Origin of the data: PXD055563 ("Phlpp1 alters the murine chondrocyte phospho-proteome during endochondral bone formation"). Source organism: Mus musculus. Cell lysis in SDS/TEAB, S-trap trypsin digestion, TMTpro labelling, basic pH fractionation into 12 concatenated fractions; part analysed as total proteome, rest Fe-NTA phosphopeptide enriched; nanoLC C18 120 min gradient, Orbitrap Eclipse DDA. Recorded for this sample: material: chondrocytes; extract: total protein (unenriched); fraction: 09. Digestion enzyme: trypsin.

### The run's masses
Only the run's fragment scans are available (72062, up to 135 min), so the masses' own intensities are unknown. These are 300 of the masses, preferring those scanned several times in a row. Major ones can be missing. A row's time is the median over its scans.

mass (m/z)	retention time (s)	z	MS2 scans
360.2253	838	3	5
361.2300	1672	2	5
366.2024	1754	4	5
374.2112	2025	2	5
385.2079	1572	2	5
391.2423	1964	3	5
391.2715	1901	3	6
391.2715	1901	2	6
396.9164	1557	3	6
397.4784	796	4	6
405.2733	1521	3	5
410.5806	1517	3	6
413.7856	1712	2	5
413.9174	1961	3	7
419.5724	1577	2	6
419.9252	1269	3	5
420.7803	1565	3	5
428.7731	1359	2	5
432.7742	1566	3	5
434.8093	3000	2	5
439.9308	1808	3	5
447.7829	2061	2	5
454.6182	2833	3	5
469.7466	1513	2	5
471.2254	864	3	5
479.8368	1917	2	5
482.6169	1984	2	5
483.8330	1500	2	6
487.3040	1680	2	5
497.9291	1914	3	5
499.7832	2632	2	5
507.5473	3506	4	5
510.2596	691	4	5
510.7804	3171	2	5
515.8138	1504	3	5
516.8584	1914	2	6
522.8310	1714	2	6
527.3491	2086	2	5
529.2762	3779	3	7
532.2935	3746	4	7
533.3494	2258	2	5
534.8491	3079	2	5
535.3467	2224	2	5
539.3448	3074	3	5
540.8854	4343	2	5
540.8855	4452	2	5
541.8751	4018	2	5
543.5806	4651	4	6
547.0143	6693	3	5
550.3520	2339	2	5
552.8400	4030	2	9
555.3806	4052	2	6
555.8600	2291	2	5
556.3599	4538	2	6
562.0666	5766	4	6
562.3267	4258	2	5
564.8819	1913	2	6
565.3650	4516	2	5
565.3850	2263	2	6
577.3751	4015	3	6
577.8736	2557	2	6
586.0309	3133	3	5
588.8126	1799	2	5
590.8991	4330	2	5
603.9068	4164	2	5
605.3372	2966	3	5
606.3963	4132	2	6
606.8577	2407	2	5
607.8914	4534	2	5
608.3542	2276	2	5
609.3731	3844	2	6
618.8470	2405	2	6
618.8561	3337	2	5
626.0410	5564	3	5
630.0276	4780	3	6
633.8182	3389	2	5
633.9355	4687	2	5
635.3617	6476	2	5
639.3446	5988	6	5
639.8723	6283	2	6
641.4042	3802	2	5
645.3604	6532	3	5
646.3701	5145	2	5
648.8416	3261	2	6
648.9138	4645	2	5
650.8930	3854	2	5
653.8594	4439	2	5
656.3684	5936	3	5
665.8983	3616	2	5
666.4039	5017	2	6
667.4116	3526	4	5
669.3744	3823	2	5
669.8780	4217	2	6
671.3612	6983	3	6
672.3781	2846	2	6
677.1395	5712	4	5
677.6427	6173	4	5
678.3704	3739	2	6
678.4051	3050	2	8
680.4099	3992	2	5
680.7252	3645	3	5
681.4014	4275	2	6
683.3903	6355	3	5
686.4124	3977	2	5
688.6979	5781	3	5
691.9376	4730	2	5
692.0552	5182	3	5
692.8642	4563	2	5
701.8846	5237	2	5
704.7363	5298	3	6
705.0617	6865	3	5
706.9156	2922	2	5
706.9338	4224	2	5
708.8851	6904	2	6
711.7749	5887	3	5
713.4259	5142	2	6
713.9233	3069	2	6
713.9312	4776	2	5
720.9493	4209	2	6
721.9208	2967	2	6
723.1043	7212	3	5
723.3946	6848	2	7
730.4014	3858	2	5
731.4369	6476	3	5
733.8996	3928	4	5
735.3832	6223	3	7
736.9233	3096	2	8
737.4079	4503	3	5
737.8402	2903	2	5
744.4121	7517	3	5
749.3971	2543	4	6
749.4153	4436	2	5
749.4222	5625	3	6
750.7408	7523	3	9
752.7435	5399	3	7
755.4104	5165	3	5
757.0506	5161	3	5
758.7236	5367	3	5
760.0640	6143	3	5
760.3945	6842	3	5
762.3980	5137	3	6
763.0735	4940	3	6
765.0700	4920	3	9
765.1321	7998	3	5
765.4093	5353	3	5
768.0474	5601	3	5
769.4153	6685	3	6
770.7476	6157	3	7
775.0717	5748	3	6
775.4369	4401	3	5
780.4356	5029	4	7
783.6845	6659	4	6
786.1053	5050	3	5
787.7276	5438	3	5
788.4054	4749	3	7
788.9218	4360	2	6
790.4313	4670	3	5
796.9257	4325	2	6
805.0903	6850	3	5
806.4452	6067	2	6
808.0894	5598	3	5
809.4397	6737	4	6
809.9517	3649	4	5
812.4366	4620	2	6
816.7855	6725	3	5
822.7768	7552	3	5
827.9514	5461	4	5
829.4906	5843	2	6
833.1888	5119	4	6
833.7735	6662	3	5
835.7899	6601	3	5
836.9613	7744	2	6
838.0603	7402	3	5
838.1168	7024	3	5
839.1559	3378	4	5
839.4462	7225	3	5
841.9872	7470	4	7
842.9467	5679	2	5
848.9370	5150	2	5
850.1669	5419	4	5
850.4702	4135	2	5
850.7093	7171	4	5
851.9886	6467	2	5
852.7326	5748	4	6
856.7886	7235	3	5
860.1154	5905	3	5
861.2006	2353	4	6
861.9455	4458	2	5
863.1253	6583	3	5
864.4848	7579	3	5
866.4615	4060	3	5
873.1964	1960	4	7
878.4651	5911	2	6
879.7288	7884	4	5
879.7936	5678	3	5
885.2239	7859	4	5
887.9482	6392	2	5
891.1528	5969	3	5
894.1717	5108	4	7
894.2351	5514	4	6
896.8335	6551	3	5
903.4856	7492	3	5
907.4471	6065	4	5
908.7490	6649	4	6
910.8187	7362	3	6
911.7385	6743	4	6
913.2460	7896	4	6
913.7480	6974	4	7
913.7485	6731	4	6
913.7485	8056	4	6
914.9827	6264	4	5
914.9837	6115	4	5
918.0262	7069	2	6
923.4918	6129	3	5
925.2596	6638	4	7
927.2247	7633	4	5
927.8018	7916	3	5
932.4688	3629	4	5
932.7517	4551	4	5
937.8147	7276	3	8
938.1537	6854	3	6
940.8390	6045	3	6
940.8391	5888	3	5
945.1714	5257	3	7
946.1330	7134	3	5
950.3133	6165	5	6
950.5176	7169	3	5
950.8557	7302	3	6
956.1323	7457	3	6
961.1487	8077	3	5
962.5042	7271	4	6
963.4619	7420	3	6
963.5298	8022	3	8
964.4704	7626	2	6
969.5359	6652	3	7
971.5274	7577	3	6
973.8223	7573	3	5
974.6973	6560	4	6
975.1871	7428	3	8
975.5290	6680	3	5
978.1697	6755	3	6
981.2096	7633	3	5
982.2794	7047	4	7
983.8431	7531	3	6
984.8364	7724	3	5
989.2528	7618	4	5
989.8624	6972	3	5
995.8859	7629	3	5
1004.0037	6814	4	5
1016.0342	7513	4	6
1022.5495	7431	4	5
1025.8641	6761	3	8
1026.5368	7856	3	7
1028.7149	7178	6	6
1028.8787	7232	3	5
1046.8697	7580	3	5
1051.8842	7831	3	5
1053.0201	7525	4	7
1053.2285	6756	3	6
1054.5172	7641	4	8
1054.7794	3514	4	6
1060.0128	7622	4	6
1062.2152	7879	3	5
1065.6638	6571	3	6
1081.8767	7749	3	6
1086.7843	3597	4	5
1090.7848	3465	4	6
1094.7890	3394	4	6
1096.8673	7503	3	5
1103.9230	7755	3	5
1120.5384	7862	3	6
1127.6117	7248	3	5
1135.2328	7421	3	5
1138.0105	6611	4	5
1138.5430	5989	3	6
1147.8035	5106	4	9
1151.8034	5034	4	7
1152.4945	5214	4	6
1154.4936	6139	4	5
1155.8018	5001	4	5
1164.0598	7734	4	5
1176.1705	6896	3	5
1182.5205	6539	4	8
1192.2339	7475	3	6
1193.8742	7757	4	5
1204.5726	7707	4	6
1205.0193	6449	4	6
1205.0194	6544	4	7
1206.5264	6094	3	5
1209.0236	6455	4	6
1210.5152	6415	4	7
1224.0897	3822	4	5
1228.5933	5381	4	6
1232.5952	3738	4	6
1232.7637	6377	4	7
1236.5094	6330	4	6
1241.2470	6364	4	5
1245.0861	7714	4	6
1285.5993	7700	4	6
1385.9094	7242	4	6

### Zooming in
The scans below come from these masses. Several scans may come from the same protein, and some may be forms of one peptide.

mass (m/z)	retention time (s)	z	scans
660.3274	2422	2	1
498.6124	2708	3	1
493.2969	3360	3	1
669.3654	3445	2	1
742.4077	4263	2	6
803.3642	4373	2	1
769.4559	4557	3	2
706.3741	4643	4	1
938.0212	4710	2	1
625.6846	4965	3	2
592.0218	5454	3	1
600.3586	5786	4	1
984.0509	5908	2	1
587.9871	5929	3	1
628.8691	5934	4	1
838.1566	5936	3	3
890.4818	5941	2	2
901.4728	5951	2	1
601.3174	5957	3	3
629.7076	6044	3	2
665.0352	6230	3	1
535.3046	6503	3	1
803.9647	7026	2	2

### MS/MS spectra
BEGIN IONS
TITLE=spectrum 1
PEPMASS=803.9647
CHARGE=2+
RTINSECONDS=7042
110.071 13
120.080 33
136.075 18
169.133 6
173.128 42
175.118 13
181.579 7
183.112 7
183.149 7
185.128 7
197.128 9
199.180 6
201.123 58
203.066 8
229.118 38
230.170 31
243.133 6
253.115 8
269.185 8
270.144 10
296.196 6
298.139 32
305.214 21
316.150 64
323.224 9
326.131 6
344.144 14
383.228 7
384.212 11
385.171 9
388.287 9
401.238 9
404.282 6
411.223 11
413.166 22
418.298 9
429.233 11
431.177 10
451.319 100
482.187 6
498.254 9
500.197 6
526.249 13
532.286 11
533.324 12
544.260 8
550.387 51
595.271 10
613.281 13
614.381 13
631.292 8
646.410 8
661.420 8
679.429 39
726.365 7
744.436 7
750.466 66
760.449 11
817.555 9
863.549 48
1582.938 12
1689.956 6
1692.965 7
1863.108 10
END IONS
Ion assignments: 173.128: a2+, 183.112: b2-H2O+, 185.128: internal IA, 201.123: b2+, 203.066: internal DS, 229.118: internal LD, 298.139: b3-H2O+, 305.214: cleaved tag, 316.150: b3+, 344.144: internal DLD, 401.238: a4+, 411.223: b4-H2O+, 429.233: b4+, 431.177: internal DLDS, 451.319: y1+, 526.249: b5-H2O+, 544.260: b5+, 550.387: y2+, 613.281: b6-H2O+, 631.292: b6+, 661.420: y3-H2O+, 679.429: y3+, 726.365: b7-H2O+, 750.466: y4+, 760.449: y11++, 863.549: y5+
Peptide call: SLDLDSIIAEVK[+304.2071] (99%)
Protein: Keratin, type II cytoskeletal 1 (KRT1, P04264, Homo sapiens) (or a close relative), a common contaminant

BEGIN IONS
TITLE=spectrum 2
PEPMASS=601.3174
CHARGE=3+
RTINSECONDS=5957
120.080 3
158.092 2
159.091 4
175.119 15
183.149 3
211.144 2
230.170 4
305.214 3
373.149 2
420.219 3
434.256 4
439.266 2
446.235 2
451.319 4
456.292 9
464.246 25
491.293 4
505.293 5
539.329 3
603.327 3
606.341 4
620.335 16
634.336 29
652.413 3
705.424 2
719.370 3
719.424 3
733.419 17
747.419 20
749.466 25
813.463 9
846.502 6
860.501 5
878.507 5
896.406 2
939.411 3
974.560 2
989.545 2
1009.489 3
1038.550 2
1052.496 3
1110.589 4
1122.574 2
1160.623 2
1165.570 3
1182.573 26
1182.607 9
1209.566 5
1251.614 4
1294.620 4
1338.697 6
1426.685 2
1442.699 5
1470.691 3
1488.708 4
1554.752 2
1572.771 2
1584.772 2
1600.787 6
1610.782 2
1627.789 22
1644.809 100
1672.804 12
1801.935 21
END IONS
Ion assignments: 158.092: y1-NH3+, 159.091: imm W, 175.119: y1+, 305.214: cleaved tag, 446.235: y4-H2O+, 464.246: y4+, 491.293: b1+, 620.335: b2+, 705.424: a3+, 733.419: b3+, 846.502: b4+, 939.411: y8-NH3+, 974.560: b5+, 1052.496: y9-NH3+, 1165.570: y10-NH3+, 1182.607: y10+, 1294.620: y11-NH3+, 1338.697: b8+, 1801.935: precursor+
Peptide call: [+304.2071]-WELLQQVDTSTR, carrying a sodium ion in place of a proton (+21.982 Da) at an undetermined site (90%)
Protein: Keratin, type II cytoskeletal 1 (KRT1, P04264, Homo sapiens) (or a close relative), a common contaminant

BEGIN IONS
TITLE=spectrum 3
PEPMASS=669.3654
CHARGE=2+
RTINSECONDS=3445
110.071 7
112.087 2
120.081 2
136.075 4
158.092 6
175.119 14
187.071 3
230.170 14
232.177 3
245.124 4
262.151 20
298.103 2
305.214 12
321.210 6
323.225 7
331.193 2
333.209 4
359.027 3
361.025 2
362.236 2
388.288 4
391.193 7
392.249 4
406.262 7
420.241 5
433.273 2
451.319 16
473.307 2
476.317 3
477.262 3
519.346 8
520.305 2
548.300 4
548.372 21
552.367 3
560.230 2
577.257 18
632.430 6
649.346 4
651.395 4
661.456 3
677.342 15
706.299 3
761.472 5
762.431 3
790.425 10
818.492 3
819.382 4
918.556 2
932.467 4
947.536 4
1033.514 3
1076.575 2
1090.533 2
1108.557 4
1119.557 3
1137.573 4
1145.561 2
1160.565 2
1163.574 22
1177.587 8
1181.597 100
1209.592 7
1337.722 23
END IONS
Ion assignments: 112.087: imm R-NH3, 158.092: y1-NH3+, 175.119: y1+, 245.124: y2-NH3+, 262.151: y2+, 305.214: cleaved tag, 391.193: y3+, 406.262: b1+, 519.346: b2+, 560.230: y5-NH3+, 577.257: y5+, 632.430: b3+, 706.299: y6+, 761.472: b4+, 818.492: b5+, 819.382: y7+, 932.467: y8+, 947.536: b6+, 1076.575: b7+, 1337.722: precursor+
Peptide call: [+304.2071]-TLLEGEESR (99%)
Protein: Keratin, type II cytoskeletal 1 (KRT1, P04264, Homo sapiens) (or a close relative), a common contaminant

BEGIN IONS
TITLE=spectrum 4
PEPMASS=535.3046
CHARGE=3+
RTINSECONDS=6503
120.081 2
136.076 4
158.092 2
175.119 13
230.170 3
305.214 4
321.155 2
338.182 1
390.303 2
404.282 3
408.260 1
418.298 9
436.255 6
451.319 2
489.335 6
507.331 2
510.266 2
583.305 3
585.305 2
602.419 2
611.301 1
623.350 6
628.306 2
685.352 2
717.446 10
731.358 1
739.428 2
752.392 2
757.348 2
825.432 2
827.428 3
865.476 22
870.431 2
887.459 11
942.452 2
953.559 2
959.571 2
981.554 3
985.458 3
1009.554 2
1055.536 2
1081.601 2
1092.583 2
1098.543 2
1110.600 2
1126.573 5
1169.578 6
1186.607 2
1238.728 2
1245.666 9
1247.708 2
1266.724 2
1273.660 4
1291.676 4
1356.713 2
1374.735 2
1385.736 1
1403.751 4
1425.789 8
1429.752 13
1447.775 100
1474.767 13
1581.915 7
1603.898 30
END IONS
Ion assignments: 136.076: imm Y, 158.092: y1-NH3+, 175.119: y1+, 305.214: cleaved tag, 321.155: y2-NH3+, 338.182: y2+, 390.303: a1+, 418.298: b1+, 489.335: b2+, 510.266: y4+, 602.419: b3+, 623.350: y5+, 739.428: b4+, 752.392: y6+, 865.476: y7+, 953.559: a6+, 981.554: b6+, 985.458: y8-NH3+, 1098.543: y9-NH3+, 1169.578: y10-NH3+, 1186.607: y10+, 1238.728: a9+, 1266.724: b9+, 1603.898: precursor+
Peptide call: [+304.2071]-LALDLEIATYR with a sodium ion in place of a proton (+21.982 Da); the site is not settled (80%) / [+304.2071]-LALDIEIATYR with a sodium ion in place of a proton (+21.982 Da); the site is not settled (5%)
Protein: Keratin, type II cytoskeletal 1 (KRT1, P04264, Homo sapiens) (or a close relative), a common contaminant

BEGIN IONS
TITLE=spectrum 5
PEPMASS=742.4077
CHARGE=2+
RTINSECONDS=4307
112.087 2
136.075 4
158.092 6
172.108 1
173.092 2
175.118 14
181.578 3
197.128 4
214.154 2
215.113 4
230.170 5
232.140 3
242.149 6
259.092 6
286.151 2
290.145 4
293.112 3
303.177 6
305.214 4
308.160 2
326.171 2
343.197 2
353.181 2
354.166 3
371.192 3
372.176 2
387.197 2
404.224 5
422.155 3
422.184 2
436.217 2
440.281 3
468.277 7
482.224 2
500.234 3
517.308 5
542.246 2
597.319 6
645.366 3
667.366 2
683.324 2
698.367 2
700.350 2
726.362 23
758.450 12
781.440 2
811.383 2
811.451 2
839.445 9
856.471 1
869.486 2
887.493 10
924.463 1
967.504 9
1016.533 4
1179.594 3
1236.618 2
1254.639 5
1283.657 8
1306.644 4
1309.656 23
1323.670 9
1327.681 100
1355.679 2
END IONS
Ion assignments: 112.087: imm R-NH3, 136.075: imm Y, 158.092: y1-NH3+, 175.118: y1+, 215.113: y2-NH3+, 232.140: y2+, 286.151: y3-NH3+, 303.177: y3+, 305.214: cleaved tag, 343.197: internal QIT, 353.181: internal ELQ-H2O, 354.166: internal EEL-H2O, 371.192: internal ELQ, 372.176: internal EEL, 387.197: y4-NH3+, 404.224: y4+, 440.281: a1+, 468.277: b1+, 500.234: internal EELQ, 517.308: y5+, 597.319: b2+, 645.366: y6+, 698.367: a3+, 726.362: b3+, 758.450: y7+, 811.451: a4+, 839.445: b4+, 869.486: y8-H2O+, 887.493: y8+, 967.504: b5+, 1016.533: y9+
Peptide call: [+304.2071]-YEELQITAGR (99%)
Protein: Keratin, type II cytoskeletal 1 (KRT1, P04264, Homo sapiens) (or a close relative), a common contaminant

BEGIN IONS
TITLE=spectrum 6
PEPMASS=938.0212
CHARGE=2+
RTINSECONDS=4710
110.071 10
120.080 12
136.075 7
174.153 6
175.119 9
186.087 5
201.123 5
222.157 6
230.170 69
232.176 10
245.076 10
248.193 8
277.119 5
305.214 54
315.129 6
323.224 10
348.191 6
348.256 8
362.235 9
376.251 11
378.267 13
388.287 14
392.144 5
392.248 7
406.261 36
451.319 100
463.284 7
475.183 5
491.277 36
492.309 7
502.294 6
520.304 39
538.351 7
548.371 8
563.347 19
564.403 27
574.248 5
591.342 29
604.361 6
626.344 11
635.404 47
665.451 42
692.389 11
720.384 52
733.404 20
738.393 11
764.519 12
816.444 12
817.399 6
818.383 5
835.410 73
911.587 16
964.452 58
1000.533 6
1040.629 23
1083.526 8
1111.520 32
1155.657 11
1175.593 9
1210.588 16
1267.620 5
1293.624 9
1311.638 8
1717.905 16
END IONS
Ion assignments: 120.080: imm F, 186.087: internal NA, 201.123: internal VT, 245.076: internal EN[+0.9840], 277.119: internal EF, 305.214: cleaved tag, 315.129: internal NAE, 348.191: internal FVT, 378.267: a1+, 392.144: internal N[+0.9840]EF, 406.261: b1+, 451.319: y1+, 492.309: a2+, 502.294: b2-H2O+, 520.304: b2+, 563.347: a3+, 564.403: y2+, 591.342: b3+, 665.451: y3+, 692.389: a4+, 720.384: b4+, 764.519: y4+, 817.399: b5-H2O+, 818.383: b5-NH3+, 835.410: b5+, 911.587: y5+, 964.452: b6+, 1040.629: y6+, 1083.526: a7+, 1111.520: b7+, 1155.657: y7+, 1210.588: b8+, 1293.624: b9-H2O+, 1311.638: b9+
Peptide call: [+304.2071]-TNAEN[+0.9840]EFVTIK[+304.2071] (99%)
Protein: Keratin, type II cytoskeletal 1 (KRT1, P04264, Homo sapiens) (or a close relative), a common contaminant

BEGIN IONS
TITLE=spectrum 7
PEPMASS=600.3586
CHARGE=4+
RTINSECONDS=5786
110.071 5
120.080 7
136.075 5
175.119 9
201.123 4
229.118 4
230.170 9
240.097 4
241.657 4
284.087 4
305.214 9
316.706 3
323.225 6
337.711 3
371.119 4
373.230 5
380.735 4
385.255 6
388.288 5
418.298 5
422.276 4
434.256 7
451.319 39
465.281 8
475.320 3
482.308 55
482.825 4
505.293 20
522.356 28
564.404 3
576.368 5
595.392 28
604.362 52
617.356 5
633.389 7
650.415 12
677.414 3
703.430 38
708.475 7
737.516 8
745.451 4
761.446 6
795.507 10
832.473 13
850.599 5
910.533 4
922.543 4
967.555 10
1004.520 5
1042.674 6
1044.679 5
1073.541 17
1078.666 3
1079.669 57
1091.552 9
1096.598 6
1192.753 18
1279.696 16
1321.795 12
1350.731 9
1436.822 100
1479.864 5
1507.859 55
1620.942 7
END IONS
Ion assignments: 201.123: internal DL-CO, 229.118: internal DL, 305.214: cleaved tag, 451.319: y1+, 482.825: b3++, 522.356: y2+, 633.389: y3-NH3+, 650.415: y3+, 737.516: b1+, 761.446: y4-NH3+, 850.599: b2+, 1079.669: b4+, 1192.753: b5+, 1321.795: b6+, 1436.822: b7+, 1479.864: a8+, 1507.859: b8+, 1620.942: b9+
Peptide call: [+304.2071]-K[+304.2071]LNDLEDALQQAK[+304.2071] (99%)
Protein: Keratin, type II cytoskeletal 1 (KRT1, P04264, Homo sapiens) (or a close relative), a common contaminant

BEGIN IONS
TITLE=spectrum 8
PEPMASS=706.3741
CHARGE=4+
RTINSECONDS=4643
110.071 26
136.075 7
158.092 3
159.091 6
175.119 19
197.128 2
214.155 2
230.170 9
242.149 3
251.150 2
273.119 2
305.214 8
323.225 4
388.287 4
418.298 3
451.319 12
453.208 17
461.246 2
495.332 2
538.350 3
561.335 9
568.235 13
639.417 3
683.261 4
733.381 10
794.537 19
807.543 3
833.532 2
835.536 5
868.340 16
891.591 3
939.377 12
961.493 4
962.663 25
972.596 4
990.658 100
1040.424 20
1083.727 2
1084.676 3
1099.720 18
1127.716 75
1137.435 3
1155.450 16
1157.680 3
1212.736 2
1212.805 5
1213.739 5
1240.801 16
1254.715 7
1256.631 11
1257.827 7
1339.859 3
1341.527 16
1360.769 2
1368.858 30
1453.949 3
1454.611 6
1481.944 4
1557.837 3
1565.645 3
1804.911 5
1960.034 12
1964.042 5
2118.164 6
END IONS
Ion assignments: 110.071: imm H, 136.075: imm Y, 158.092: y1-NH3+, 159.091: imm W, 175.119: y1+, 197.128: internal PV, 214.155: internal LQ-CO, 242.149: internal LQ, 251.150: internal HL, 273.119: y2-NH3+, 305.214: cleaved tag, 453.208: y3+, 568.235: y4+, 683.261: y5+, 794.537: b2+, 868.340: y7+, 891.591: b3+, 939.377: y8+, 962.663: a4+, 990.658: b4+, 1040.424: y9+, 1099.720: a5+, 1127.716: b5+, 1137.435: y10-H2O+, 1155.450: y10+, 1212.805: a6+, 1240.801: b6+, 1341.527: y11+, 1368.858: b7+, 1453.949: a8+, 1454.611: y12+, 1481.944: b8+, 1565.645: y13-NH3+
Peptide call: [+304.2071]-GK[+304.2071]PVHLQIWDTAGQDDYDR (99%)
Protein: Rho-related GTP-binding protein RhoD (Rhod, P97348)

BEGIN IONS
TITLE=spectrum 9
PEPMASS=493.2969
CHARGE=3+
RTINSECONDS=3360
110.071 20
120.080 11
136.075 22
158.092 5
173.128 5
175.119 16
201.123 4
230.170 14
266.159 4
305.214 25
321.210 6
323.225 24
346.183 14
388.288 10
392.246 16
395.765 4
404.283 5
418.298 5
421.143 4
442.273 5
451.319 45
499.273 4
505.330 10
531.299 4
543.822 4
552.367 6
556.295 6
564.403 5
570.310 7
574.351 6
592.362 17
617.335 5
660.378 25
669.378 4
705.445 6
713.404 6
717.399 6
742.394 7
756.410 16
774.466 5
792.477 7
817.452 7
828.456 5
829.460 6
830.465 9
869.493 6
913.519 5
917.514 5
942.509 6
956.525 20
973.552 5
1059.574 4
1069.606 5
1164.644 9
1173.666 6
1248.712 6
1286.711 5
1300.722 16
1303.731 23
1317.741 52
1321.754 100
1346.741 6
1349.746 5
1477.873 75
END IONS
Ion assignments: 158.092: y1-NH3+, 175.119: y1+, 305.214: cleaved tag, 346.183: y4+, 392.246: b1+, 499.273: y5-NH3+, 505.330: b2+, 543.822: y11++, 570.310: y6-NH3+, 574.351: b3-H2O+, 592.362: b3+, 669.378: y7-NH3+, 705.445: b4+, 756.410: y8-NH3+, 774.466: b5-H2O+, 792.477: b5+, 869.493: y9-NH3+, 956.525: y10-NH3+, 973.552: y10+, 1069.606: y11-NH3+, 1477.873: precursor+
Peptide call: [+304.2071]-SISISVAR[+14.0157]GGGR (90%)
Protein: Keratin, type II cytoskeletal 1 (KRT1, P04264, Homo sapiens) (or a close relative), a common contaminant

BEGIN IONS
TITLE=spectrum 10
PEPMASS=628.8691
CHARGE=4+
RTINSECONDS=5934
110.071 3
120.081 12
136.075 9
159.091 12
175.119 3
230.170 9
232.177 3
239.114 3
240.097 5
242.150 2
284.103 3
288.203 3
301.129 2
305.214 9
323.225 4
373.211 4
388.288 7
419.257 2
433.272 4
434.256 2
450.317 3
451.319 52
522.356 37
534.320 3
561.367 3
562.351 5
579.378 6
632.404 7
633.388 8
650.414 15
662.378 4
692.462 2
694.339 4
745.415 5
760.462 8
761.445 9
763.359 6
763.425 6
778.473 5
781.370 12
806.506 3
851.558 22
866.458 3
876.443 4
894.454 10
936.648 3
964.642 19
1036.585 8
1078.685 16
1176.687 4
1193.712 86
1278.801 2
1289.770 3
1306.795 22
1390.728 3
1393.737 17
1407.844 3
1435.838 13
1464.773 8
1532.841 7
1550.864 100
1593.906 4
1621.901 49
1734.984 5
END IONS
Compared with scan 7, this peptide measures about 114.04 Da heavier. Shared peaks include that scan's y1+, y2+ and y3+. Moved by the same mass: scan 7's b1+ to 851.558 (b2+ here), b2+ to 964.642 (b3+ here), b4+ to 1193.712 (b5+ here), b5+ to 1306.795 (b6+ here), b6+ to 1435.838 (b7+ here).
Ion assignments: 242.150: internal LQ, 305.214: cleaved tag, 419.257: b1+, 451.319: y1+, 522.356: y2+, 632.404: y3-H2O+, 633.388: y3-NH3+, 650.414: y3+, 760.462: y4-H2O+, 761.445: y4-NH3+, 778.473: y4+, 851.558: b2+, 936.648: a3+, 964.642: b3+, 1078.685: b4+, 1176.687: b5-NH3+, 1193.712: b5+, 1278.801: a6+, 1289.770: b6-NH3+, 1306.795: b6+, 1407.844: a7+, 1435.838: b7+, 1532.841: b8-H2O+, 1550.864: b8+, 1593.906: a9+, 1621.901: b9+, 1734.984: b10+
Peptide call: [+304.2071]-NK[+304.2071]LNDLEDALQQAK[+304.2071] (99%)
Protein: Keratin, type II cytoskeletal 1 (KRT1, P04264, Homo sapiens) (or a close relative), a common contaminant
Probable second peptide in the scan: [+304.2071]-EMESIWNLQK[+304.2071]/3 at m/z 629.35, with 579.378: y2+, 692.462: y3+, 694.339: b3+, 781.370: b4+, 806.506: y4+, 894.454: b5+

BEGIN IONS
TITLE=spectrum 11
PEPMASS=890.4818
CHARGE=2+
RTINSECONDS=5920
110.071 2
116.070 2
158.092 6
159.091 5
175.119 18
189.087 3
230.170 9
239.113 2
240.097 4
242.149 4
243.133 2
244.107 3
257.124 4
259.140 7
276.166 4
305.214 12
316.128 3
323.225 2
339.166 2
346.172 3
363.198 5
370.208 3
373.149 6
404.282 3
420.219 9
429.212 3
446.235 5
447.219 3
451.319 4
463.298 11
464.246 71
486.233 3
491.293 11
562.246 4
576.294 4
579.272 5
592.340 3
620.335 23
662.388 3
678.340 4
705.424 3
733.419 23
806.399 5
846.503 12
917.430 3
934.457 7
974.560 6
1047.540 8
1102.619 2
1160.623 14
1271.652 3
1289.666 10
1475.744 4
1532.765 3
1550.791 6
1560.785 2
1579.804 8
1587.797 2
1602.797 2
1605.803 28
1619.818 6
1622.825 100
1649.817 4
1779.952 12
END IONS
Compared with scan 2, this peptide measures about 21.98 Da lighter. Recurring here: scan 2's b1+, b2+, b3+, b4+, b5+, y1+ and y4+. Moved by the same mass: that scan's y10+ to 1160.623.
Ion assignments: 158.092: y1-NH3+, 159.091: imm W, 175.119: y1+, 189.087: internal TS, 242.149: internal LQ, 243.133: internal EL, 257.124: internal QQ, 259.140: y2-NH3+, 276.166: y2+, 305.214: cleaved tag, 346.172: y3-NH3+, 363.198: y3+, 370.208: internal LQQ, 446.235: y4-H2O+, 447.219: y4-NH3+, 463.298: a1+, 464.246: y4+, 491.293: b1+, 562.246: y5-NH3+, 579.272: y5+, 592.340: a2+, 620.335: b2+, 678.340: y6+, 705.424: a3+, 733.419: b3+, 806.399: y7+, 846.503: b4+, 917.430: y8-NH3+, 934.457: y8+, 974.560: b5+, 1047.540: y9+, 1102.619: b6+, 1160.623: y10+, 1271.652: y11-H2O+, 1289.666: y11+, 1779.952: precursor+
Peptide call: [+304.2071]-WELLQQVDTSTR (99%)
Protein: Keratin, type II cytoskeletal 1 (KRT1, P04264, Homo sapiens) (or a close relative), a common contaminant

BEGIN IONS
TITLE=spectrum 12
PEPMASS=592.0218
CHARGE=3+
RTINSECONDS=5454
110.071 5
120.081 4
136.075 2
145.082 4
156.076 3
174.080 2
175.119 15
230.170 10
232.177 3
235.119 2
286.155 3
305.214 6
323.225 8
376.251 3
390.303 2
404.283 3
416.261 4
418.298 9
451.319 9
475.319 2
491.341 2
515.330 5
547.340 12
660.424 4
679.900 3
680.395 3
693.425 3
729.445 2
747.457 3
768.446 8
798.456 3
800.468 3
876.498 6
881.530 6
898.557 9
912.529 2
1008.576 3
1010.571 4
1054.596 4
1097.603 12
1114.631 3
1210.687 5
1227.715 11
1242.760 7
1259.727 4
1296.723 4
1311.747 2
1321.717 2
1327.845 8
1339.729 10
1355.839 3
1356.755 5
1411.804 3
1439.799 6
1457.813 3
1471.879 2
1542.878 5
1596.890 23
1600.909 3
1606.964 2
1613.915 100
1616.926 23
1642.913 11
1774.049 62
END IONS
Ion assignments: 175.119: y1+, 305.214: cleaved tag, 390.303: a1+, 416.261: y3+, 418.298: b1+, 515.330: y4+, 547.340: b2+, 660.424: b3+, 679.900: b9++, 729.445: b4-H2O+, 747.457: b4+, 768.446: y6-NH3+, 800.468: b11++, 876.498: b5+, 881.530: y7-NH3+, 898.557: y7+, 1010.571: y8-NH3+, 1097.603: y9-NH3+, 1114.631: y9+, 1210.687: y10-NH3+, 1227.715: y10+, 1259.727: b8+, 1339.729: y11-NH3+, 1356.755: y11+, 1471.879: b10+, 1774.049: precursor+
Peptide call: [+304.2071]-IEISELNRVIQR (99%)
Protein: Keratin, type II cytoskeletal 1 (KRT1, P04264, Homo sapiens) (or a close relative), a common contaminant

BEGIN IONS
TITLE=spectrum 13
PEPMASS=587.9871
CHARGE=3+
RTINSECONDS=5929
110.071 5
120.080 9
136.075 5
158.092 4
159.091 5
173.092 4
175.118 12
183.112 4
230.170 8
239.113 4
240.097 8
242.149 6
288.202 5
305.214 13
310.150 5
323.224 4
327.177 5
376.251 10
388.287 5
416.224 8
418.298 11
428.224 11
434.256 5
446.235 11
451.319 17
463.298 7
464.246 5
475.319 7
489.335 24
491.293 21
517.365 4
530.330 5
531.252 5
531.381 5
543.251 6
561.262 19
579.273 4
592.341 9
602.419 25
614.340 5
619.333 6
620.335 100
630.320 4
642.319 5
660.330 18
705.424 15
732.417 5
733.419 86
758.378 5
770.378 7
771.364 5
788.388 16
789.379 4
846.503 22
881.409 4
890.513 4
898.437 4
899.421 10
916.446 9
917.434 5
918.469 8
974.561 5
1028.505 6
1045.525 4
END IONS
Ion assignments: none made
Peptide call: no confident match

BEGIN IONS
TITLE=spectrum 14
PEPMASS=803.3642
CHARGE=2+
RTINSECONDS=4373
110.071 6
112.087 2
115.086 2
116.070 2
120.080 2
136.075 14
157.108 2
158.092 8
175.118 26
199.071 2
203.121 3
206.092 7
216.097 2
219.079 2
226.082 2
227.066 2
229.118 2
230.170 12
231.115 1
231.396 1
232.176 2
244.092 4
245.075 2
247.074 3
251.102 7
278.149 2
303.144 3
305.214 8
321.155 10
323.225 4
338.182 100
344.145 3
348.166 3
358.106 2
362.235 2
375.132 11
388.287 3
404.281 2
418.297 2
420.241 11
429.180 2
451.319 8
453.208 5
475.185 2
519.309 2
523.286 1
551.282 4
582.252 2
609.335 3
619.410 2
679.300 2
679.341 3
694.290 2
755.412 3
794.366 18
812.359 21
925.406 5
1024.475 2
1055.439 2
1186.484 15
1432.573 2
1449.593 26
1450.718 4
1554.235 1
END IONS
Ion assignments: 112.087: imm R-NH3, 136.075: imm Y, 157.108: y1-H2O+, 158.092: y1-NH3+, 175.118: y1+, 203.121: internal MV-CO, 216.097: internal QD-CO, 219.079: internal DM-CO, 227.066: internal ED-H2O, 229.118: internal VE, 231.115: internal MV, 244.092: internal QD, 245.075: internal ED, 247.074: internal DM, 305.214: cleaved tag, 321.155: y2-NH3+, 338.182: y2+, 344.145: internal VED, 375.132: internal MQD, 420.241: b1+, 453.208: y3+, 475.185: internal DMVE, 523.286: a2+, 551.282: b2+, 582.252: y4+, 679.341: b3+, 794.366: b4+, 812.359: y6+, 925.406: b5+, 1024.475: b6+, 1055.439: y8+, 1186.484: y9+
Peptide call: [+304.2071]-N[+0.9840]MQDMVEDYR (99%)
Protein: Keratin, type II cytoskeletal 1 (KRT1, P04264, Homo sapiens) (or a close relative), a common contaminant

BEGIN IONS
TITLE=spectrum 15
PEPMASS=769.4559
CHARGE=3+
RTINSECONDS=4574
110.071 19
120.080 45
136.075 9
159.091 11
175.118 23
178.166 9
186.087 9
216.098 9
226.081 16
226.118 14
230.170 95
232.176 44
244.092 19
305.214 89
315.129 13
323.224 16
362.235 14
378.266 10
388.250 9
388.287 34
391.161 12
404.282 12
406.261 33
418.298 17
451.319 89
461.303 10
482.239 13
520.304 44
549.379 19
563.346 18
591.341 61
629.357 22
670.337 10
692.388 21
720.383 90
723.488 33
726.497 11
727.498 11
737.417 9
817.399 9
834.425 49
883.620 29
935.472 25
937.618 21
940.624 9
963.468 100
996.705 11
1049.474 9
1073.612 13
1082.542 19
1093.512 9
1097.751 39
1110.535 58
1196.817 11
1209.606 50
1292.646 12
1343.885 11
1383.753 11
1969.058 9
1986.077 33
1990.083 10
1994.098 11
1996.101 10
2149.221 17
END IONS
Compared with scan 6, this peptide measures about 431.32 Da heavier. Shared peaks include that scan's b1+, b2+, b3+, b4+ and y1+.
Ion assignments: 120.080: imm F, 186.087: internal NA, 216.098: internal EN-CO, 226.081: internal EN-H2O, 244.092: internal EN, 305.214: cleaved tag, 315.129: internal NAE, 378.266: a1+, 391.161: internal NEF, 406.261: b1+, 451.319: y1+, 520.304: b2+, 549.379: y4++, 563.346: a3+, 591.341: b3+, 692.388: a4+, 720.383: b4+, 817.399: b5-NH3+, 834.425: b5+, 883.620: y2+, 935.472: a6+, 963.468: b6+, 996.705: y3+, 1082.542: a7+, 1093.512: b7-NH3+, 1097.751: y4+, 1110.535: b7+, 1196.817: y5+, 1209.606: b8+, 1292.646: b9-H2O+, 1343.885: y6+
Peptide call: [+304.2071]-TNAENEFVTIK[+304.2071]K[+304.2071] (99%)
Protein: Keratin, type II cytoskeletal 1 (KRT1, P04264, Homo sapiens) (or a close relative), a common contaminant

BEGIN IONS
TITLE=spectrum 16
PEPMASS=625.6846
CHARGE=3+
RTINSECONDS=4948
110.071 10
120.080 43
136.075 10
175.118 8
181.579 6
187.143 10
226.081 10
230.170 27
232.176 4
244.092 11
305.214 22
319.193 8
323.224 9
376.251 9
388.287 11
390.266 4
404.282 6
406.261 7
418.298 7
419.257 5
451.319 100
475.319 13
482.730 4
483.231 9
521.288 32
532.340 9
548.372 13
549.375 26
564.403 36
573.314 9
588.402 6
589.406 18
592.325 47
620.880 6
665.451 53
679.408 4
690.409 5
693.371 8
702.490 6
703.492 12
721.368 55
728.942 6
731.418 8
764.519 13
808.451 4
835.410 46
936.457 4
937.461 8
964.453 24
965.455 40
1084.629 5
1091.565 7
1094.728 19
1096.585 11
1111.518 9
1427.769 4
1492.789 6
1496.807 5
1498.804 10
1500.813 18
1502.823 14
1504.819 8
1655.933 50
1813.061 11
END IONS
Same neutral mass as scan 6, at another charge, but 4 min later. A modification may sit on another residue here, which would move the fragments between the two sites. The peaks in common include scan 6's b1+, b5+, b6+, b7+, y1+, y2+, y3+ and y4+.
Ion assignments: 120.080: imm F, 226.081: internal EN-H2O, 244.092: internal EN, 305.214: cleaved tag, 406.261: b1+, 451.319: y1+, 521.288: b2+, 564.403: y2+, 592.325: b3+, 665.451: y3+, 693.371: a4+, 721.368: b4+, 764.519: y4+, 835.410: b5+, 936.457: a6+, 964.453: b6+, 1111.518: b7+
Peptide call: [+304.2071]-TN[+0.9840]AENEFVTIK[+304.2071] (99%)
Protein: Keratin, type II cytoskeletal 1 (KRT1, P04264, Homo sapiens) (or a close relative), a common contaminant

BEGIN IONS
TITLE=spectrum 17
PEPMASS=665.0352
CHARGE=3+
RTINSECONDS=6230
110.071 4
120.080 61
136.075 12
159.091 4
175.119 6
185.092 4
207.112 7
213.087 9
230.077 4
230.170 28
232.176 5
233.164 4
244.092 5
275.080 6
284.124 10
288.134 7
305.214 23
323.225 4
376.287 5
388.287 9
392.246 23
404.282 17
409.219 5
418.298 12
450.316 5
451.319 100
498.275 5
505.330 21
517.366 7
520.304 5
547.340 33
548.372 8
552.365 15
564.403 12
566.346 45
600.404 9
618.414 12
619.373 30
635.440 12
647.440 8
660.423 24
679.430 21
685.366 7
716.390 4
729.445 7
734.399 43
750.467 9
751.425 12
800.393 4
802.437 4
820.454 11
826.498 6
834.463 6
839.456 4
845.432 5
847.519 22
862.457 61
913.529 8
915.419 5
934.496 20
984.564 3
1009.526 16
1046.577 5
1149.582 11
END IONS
Ion assignments: 120.080: imm F, 230.077: internal NN[+0.9840], 244.092: internal N[+0.9840]Q, 305.214: cleaved tag, 392.246: b1+, 451.319: y1+, 505.330: b2+, 566.346: y2+, 619.373: b3+, 679.430: y3+, 716.390: b4-H2O+, 734.399: b4+, 826.498: y4+, 834.463: a5+, 845.432: b5-NH3+, 862.457: b5+, 913.529: y5+, 984.564: y6+, 1009.526: b6+, 1149.582: b8-H2O+
Peptide call: [+304.2071]-SLNN[+0.9840]QFASFIDK[+304.2071] (98%)
Protein: Keratin, type II cytoskeletal 1 (KRT1, P04264, Homo sapiens) (or a close relative), a common contaminant

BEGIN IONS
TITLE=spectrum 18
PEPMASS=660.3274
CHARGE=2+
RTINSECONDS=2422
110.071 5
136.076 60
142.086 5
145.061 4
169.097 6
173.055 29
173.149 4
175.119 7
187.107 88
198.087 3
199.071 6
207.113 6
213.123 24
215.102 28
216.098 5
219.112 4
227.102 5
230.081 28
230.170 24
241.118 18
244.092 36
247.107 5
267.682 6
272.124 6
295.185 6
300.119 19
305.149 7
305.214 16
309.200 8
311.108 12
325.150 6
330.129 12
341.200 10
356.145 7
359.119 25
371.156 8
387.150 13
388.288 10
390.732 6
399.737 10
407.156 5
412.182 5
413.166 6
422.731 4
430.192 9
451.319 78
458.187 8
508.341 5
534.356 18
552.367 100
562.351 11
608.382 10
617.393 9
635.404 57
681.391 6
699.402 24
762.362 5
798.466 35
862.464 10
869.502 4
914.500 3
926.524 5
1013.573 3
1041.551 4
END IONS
Ion assignments: 136.076: imm Y, 145.061: internal DG-CO, 173.055: internal DG, 187.107: a2+, 215.102: b2+, 244.092: internal DGA, 272.124: internal VDG, 305.214: cleaved tag, 311.108: internal YM[+15.9949], 330.129: b3+, 387.150: b4+, 407.156: internal DGAY, 422.731: y4-H2O++, 430.192: a5+, 451.319: y1+, 458.187: b5+, 534.356: y2-H2O+, 552.367: y2+, 635.404: y3-CH4SO+, 681.391: y3-H2O+, 699.402: y3+, 798.466: y4-CH4SO+, 862.464: y4+, 869.502: y5-CH4SO+, 926.524: y6-CH4SO+, 1041.551: y7-CH4SO+
Peptide call: DVDGAYM[+15.9949]TK[+304.2071] (99%)
Protein: Keratin, type II cytoskeletal 1 (KRT1, P04264, Homo sapiens) (or a close relative), a common contaminant

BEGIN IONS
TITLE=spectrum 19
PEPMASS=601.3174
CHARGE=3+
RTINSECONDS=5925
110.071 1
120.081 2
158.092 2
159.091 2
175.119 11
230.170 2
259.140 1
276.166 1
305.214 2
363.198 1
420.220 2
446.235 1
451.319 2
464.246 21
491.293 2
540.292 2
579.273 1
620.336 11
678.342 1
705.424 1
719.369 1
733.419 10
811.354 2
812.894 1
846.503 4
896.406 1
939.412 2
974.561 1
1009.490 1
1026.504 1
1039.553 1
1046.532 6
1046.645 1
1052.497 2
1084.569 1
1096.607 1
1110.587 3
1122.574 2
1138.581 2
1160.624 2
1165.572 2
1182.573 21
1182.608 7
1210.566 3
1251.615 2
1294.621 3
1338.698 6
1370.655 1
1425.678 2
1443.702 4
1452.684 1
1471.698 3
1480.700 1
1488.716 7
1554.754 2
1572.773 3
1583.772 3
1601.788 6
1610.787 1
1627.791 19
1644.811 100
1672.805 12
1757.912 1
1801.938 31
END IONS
Same neutral mass and time as scan 2, whose b2+, b3+, b4+, b5+, b8+, y4+ and y10+ are here too. So this is probably the same peptide, although on its own this scan gives no match.
Ion assignments: none made
Peptide call: no reliable match

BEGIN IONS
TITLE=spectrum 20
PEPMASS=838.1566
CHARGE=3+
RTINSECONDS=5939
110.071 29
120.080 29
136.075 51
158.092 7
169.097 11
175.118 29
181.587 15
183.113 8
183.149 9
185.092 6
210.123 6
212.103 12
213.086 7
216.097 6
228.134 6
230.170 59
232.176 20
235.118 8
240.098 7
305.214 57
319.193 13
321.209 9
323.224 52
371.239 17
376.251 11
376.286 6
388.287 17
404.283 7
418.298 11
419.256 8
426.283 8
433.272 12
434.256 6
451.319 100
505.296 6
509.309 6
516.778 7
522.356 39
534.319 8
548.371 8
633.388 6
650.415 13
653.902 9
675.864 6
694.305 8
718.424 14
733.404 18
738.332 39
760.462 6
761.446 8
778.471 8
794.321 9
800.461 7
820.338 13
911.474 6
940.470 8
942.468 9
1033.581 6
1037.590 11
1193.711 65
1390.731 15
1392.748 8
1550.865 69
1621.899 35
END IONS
Same neutral mass as scan 10, at another charge and at about the same time. The peaks in common include that scan's b1+, b5+, b8+, b9+, y1+, y2+, y3+ and y4+.
Ion assignments: 305.214: cleaved tag, 419.256: b1+, 426.283: b2++, 451.319: y1+, 522.356: y2+, 633.388: y3-NH3+, 650.415: y3+, 653.902: b6++, 718.424: b7++, 760.462: y4-H2O+, 761.446: y4-NH3+, 778.471: y4+, 1193.711: b5+, 1550.865: b8+, 1621.899: b9+
Peptide call: [+304.2071]-NK[+304.2071]LNDLEDALQQAK[+304.2071] (99%)
Protein: Keratin, type II cytoskeletal 1 (KRT1, P04264, Homo sapiens) (or a close relative), a common contaminant

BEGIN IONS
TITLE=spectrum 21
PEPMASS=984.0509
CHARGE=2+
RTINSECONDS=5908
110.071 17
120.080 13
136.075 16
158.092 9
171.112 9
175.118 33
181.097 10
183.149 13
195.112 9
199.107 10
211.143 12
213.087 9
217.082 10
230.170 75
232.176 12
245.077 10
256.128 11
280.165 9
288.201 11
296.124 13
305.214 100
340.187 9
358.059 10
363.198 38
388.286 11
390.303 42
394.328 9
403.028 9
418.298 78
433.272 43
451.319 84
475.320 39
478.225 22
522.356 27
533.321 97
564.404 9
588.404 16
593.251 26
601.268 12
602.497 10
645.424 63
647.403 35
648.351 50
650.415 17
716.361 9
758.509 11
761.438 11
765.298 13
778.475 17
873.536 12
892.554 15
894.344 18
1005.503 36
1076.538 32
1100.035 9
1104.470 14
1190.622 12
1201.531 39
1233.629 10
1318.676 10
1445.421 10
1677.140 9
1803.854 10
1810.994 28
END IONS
Relative to scan 7, the neutral mass is about 431.32 Da lighter. Shared peaks include scan 7's y1+, y2+ and y3+. Shifted by that mass: that scan's b4+ to 648.351 (b3+ here), b5+ to 761.438 (b4+ here), b7+ to 1005.503 (b6+ here), b8+ to 1076.538 (b7+ here).
Ion assignments: 305.214: cleaved tag, 390.303: a1+, 418.298: b1+, 451.319: y1+, 522.356: y2+, 533.321: b2+, 648.351: b3+, 650.415: y3+, 761.438: b4+, 778.475: y4+, 1005.503: b6+, 1076.538: b7+
Peptide call: [+304.2071]-LN[+0.9840]DLEDALQQAK[+304.2071] (99%)
Protein: Keratin, type II cytoskeletal 1 (KRT1, P04264, Homo sapiens) (or a close relative), a common contaminant

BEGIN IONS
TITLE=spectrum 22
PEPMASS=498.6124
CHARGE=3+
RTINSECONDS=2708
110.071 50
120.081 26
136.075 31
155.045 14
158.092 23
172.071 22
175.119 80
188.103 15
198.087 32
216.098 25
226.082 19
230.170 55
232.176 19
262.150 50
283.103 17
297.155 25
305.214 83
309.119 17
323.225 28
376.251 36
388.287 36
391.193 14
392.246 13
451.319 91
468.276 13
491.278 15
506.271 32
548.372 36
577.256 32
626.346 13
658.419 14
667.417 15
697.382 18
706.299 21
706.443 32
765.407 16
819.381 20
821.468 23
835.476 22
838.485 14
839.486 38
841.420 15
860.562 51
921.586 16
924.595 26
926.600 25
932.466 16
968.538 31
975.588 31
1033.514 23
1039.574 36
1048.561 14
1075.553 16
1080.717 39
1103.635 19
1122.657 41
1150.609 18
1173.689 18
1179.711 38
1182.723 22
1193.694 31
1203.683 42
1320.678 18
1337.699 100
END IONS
Compared with scan 3, this peptide measures about 156.10 Da heavier. Shared peaks include scan 3's y1+, y2+, y3+, y5+, y6+, y7+ and y8+. Shifted by that mass: that scan's b6+ to 1103.635 (b7+ here).
Ion assignments: 158.092: y1-NH3+, 175.119: y1+, 262.150: y2+, 305.214: cleaved tag, 391.193: y3+, 577.256: y5+, 658.419: b3-NH3+, 706.299: y6+, 819.381: y7+, 932.466: y8+, 1033.514: y9+, 1103.635: b7+
Peptide call: [+304.2071]-RTLLEGEESR (99%)
Protein: Keratin, type II cytoskeletal 1 (KRT1, P04264, Homo sapiens) (or a close relative), a common contaminant

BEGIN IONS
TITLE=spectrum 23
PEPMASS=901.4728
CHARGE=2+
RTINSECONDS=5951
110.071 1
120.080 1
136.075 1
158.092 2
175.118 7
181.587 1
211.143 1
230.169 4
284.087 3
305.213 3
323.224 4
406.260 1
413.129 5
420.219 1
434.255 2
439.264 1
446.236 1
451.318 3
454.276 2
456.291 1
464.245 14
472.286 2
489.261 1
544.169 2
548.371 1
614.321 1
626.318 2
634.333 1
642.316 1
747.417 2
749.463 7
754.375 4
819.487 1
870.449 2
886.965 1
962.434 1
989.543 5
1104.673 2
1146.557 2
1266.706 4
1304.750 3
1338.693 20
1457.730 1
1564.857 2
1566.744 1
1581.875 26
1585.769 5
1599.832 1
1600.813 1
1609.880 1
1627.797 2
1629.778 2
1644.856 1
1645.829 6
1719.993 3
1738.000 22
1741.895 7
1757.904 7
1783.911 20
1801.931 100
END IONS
Ion assignments: 158.092: y1-NH3+, 175.118: y1+, 305.213: cleaved tag, 446.236: y4-H2O+, 464.245: y4+, 614.321: a2+, 642.316: b2+, 1338.693: b8+, 1801.931: precursor+
Peptide call: [+304.2071]-WELLQQVDTSTR + a sodium ion in place of a proton (+21.982 Da) (site open) (40%)
Protein: Keratin, type II cytoskeletal 1 (KRT1, P04264, Homo sapiens) (or a close relative), a common contaminant, if the peptide is right

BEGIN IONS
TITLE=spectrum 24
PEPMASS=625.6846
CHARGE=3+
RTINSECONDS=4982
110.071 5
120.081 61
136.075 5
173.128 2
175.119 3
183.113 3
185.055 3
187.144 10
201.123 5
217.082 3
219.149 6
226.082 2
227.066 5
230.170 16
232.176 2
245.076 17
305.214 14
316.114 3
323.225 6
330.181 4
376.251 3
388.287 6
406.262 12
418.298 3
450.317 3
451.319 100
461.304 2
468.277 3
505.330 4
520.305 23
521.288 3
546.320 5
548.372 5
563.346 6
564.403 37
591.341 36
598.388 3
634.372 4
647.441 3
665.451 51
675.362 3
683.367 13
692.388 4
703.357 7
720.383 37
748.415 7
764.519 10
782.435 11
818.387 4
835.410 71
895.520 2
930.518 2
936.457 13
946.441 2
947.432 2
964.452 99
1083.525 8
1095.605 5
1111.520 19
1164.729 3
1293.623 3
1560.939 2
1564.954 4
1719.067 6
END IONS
Same precursor as scan 16. A modification may sit on another residue here, which would move the fragments between the two sites. The peaks in common include scan 16's b1+, b5+, b6+, b7+, y1+, y2+, y3+ and y4+.
Ion assignments: 120.081: imm F, 173.128: internal VT-CO, 183.113: internal VT-H2O, 201.123: internal VT, 217.082: internal EN[+0.9840]-CO, 227.066: internal EN[+0.9840]-H2O, 245.076: internal EN[+0.9840], 305.214: cleaved tag, 316.114: internal AEN[+0.9840], 406.262: b1+, 451.319: y1+, 520.305: b2+, 563.346: a3+, 564.403: y2+, 591.341: b3+, 647.441: y3-H2O+, 665.451: y3+, 692.388: a4+, 703.357: b4-NH3+, 720.383: b4+, 764.519: y4+, 818.387: b5-NH3+, 835.410: b5+, 936.457: a6+, 946.441: b6-H2O+, 947.432: b6-NH3+, 964.452: b6+, 1083.525: a7+, 1111.520: b7+, 1293.623: b9-H2O+
Peptide call: [+304.2071]-TNAEN[+0.9840]EFVTIK[+304.2071] (99%)
Protein: Keratin, type II cytoskeletal 1 (KRT1, P04264, Homo sapiens) (or a close relative), a common contaminant

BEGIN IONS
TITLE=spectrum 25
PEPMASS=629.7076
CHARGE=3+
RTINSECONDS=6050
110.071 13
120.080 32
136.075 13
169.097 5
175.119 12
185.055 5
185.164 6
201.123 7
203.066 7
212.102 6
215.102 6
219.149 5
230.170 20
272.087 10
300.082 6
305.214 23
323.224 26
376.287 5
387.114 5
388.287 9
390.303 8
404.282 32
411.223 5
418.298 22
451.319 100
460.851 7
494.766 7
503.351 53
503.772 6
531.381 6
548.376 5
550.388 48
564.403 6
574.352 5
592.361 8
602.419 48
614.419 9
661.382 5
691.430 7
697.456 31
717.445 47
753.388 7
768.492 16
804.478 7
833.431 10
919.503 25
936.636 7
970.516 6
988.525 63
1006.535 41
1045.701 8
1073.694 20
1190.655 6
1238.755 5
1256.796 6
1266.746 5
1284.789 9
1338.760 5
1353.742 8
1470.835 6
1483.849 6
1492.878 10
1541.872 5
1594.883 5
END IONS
Ion assignments: 120.080: imm F, 185.055: internal DS-H2O, 201.123: internal SL, 203.066: internal DS, 215.102: internal VD, 305.214: cleaved tag, 376.287: a1+, 404.282: b1+, 451.319: y1+, 503.351: b2+, 550.388: y2+, 602.419: b3+, 697.456: y3+, 717.445: b4+, 768.492: y4+, 804.478: b5+, 919.503: b6+, 988.525: b7-H2O+, 1006.535: b7+, 1190.655: b9+
Peptide call: [+304.2071]-VVVDSDSLAFVK[+304.2071] (99%)
Protein: Iron-sulfur cluster assembly 2 homolog, mitochondrial (Isca2, Q9DCB8)

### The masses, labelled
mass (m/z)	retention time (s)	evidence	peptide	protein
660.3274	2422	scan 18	DVDGAYM[+15.9949]TK[+304.2071]	KRT1 of Homo sapiens (or a close relative), a contaminant
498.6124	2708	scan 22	[+304.2071]-RTLLEGEESR	KRT1 of Homo sapiens (or a close relative), a contaminant
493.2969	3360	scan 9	[+304.2071]-SISISVAR[+14.0157]GGGR	KRT1 of Homo sapiens (or a close relative), a contaminant
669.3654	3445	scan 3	[+304.2071]-TLLEGEESR	KRT1 of Homo sapiens (or a close relative), a contaminant
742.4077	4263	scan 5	[+304.2071]-YEELQITAGR	KRT1 of Homo sapiens (or a close relative), a contaminant
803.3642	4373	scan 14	[+304.2071]-N[+0.9840]MQDMVEDYR	KRT1 of Homo sapiens (or a close relative), a contaminant
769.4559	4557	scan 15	[+304.2071]-TNAENEFVTIK[+304.2071]K[+304.2071]	KRT1 of Homo sapiens (or a close relative), a contaminant
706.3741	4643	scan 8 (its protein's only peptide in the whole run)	[+304.2071]-GK[+304.2071]PVHLQIWDTAGQDDYDR	Rhod (rests on one peptide)
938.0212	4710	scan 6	[+304.2071]-TNAEN[+0.9840]EFVTIK[+304.2071]	KRT1 of Homo sapiens (or a close relative), a contaminant
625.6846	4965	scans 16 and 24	[+304.2071]-TNAEN[+0.9840]EFVTIK[+304.2071]	KRT1 of Homo sapiens (or a close relative), a contaminant
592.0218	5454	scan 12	[+304.2071]-IEISELNRVIQR	KRT1 of Homo sapiens (or a close relative), a contaminant
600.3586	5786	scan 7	[+304.2071]-K[+304.2071]LNDLEDALQQAK[+304.2071]	KRT1 of Homo sapiens (or a close relative), a contaminant
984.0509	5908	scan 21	[+304.2071]-LN[+0.9840]DLEDALQQAK[+304.2071]	KRT1 of Homo sapiens (or a close relative), a contaminant
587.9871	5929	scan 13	unassigned	-
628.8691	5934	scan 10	[+304.2071]-NK[+304.2071]LNDLEDALQQAK[+304.2071]	KRT1 of Homo sapiens (or a close relative), a contaminant
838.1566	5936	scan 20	[+304.2071]-NK[+304.2071]LNDLEDALQQAK[+304.2071]	KRT1 of Homo sapiens (or a close relative), a contaminant
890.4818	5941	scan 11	[+304.2071]-WELLQQVDTSTR	KRT1 of Homo sapiens (or a close relative), a contaminant
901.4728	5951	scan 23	[+304.2071]-WELLQQVDTSTR plus a sodium ion in place of a proton (+21.982 Da), site not determined (only a guess)	KRT1 of Homo sapiens (or a close relative), a contaminant, if the peptide is right
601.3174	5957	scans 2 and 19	[+304.2071]-WELLQQVDTSTR with a sodium ion in place of a proton (+21.982 Da); the site is not settled	KRT1 of Homo sapiens (or a close relative), a contaminant
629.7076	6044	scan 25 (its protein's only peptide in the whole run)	[+304.2071]-VVVDSDSLAFVK[+304.2071]	Isca2 (rests on one peptide)
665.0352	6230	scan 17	[+304.2071]-SLNN[+0.9840]QFASFIDK[+304.2071]	KRT1 of Homo sapiens (or a close relative), a contaminant
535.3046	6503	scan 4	[+304.2071]-LALDLEIATYR, carrying a sodium ion in place of a proton (+21.982 Da) at an undetermined site (I or L uncertain)	KRT1 of Homo sapiens (or a close relative), a contaminant
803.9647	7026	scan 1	SLDLDSIIAEVK[+304.2071]	KRT1 of Homo sapiens (or a close relative), a contaminant

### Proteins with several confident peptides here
- Scans 1, 2, 3, 4, 5, 6, 7, 9, 10, 11, 12, 14, 15, 16, 17, 18, 20, 21, 22 and 24: 16 peptides of Keratin, type II cytoskeletal 1 (KRT1, P04264, Homo sapiens), a common contaminant. These scans cover residues 75-86, 186-197, 212-223, 258-267, 278-298, 344-355, 377-386, 396-407, 442-455 and 473-492 of its 644 residues. 2 of the peptides could also come from a close relative. Scan 23 may belong here too.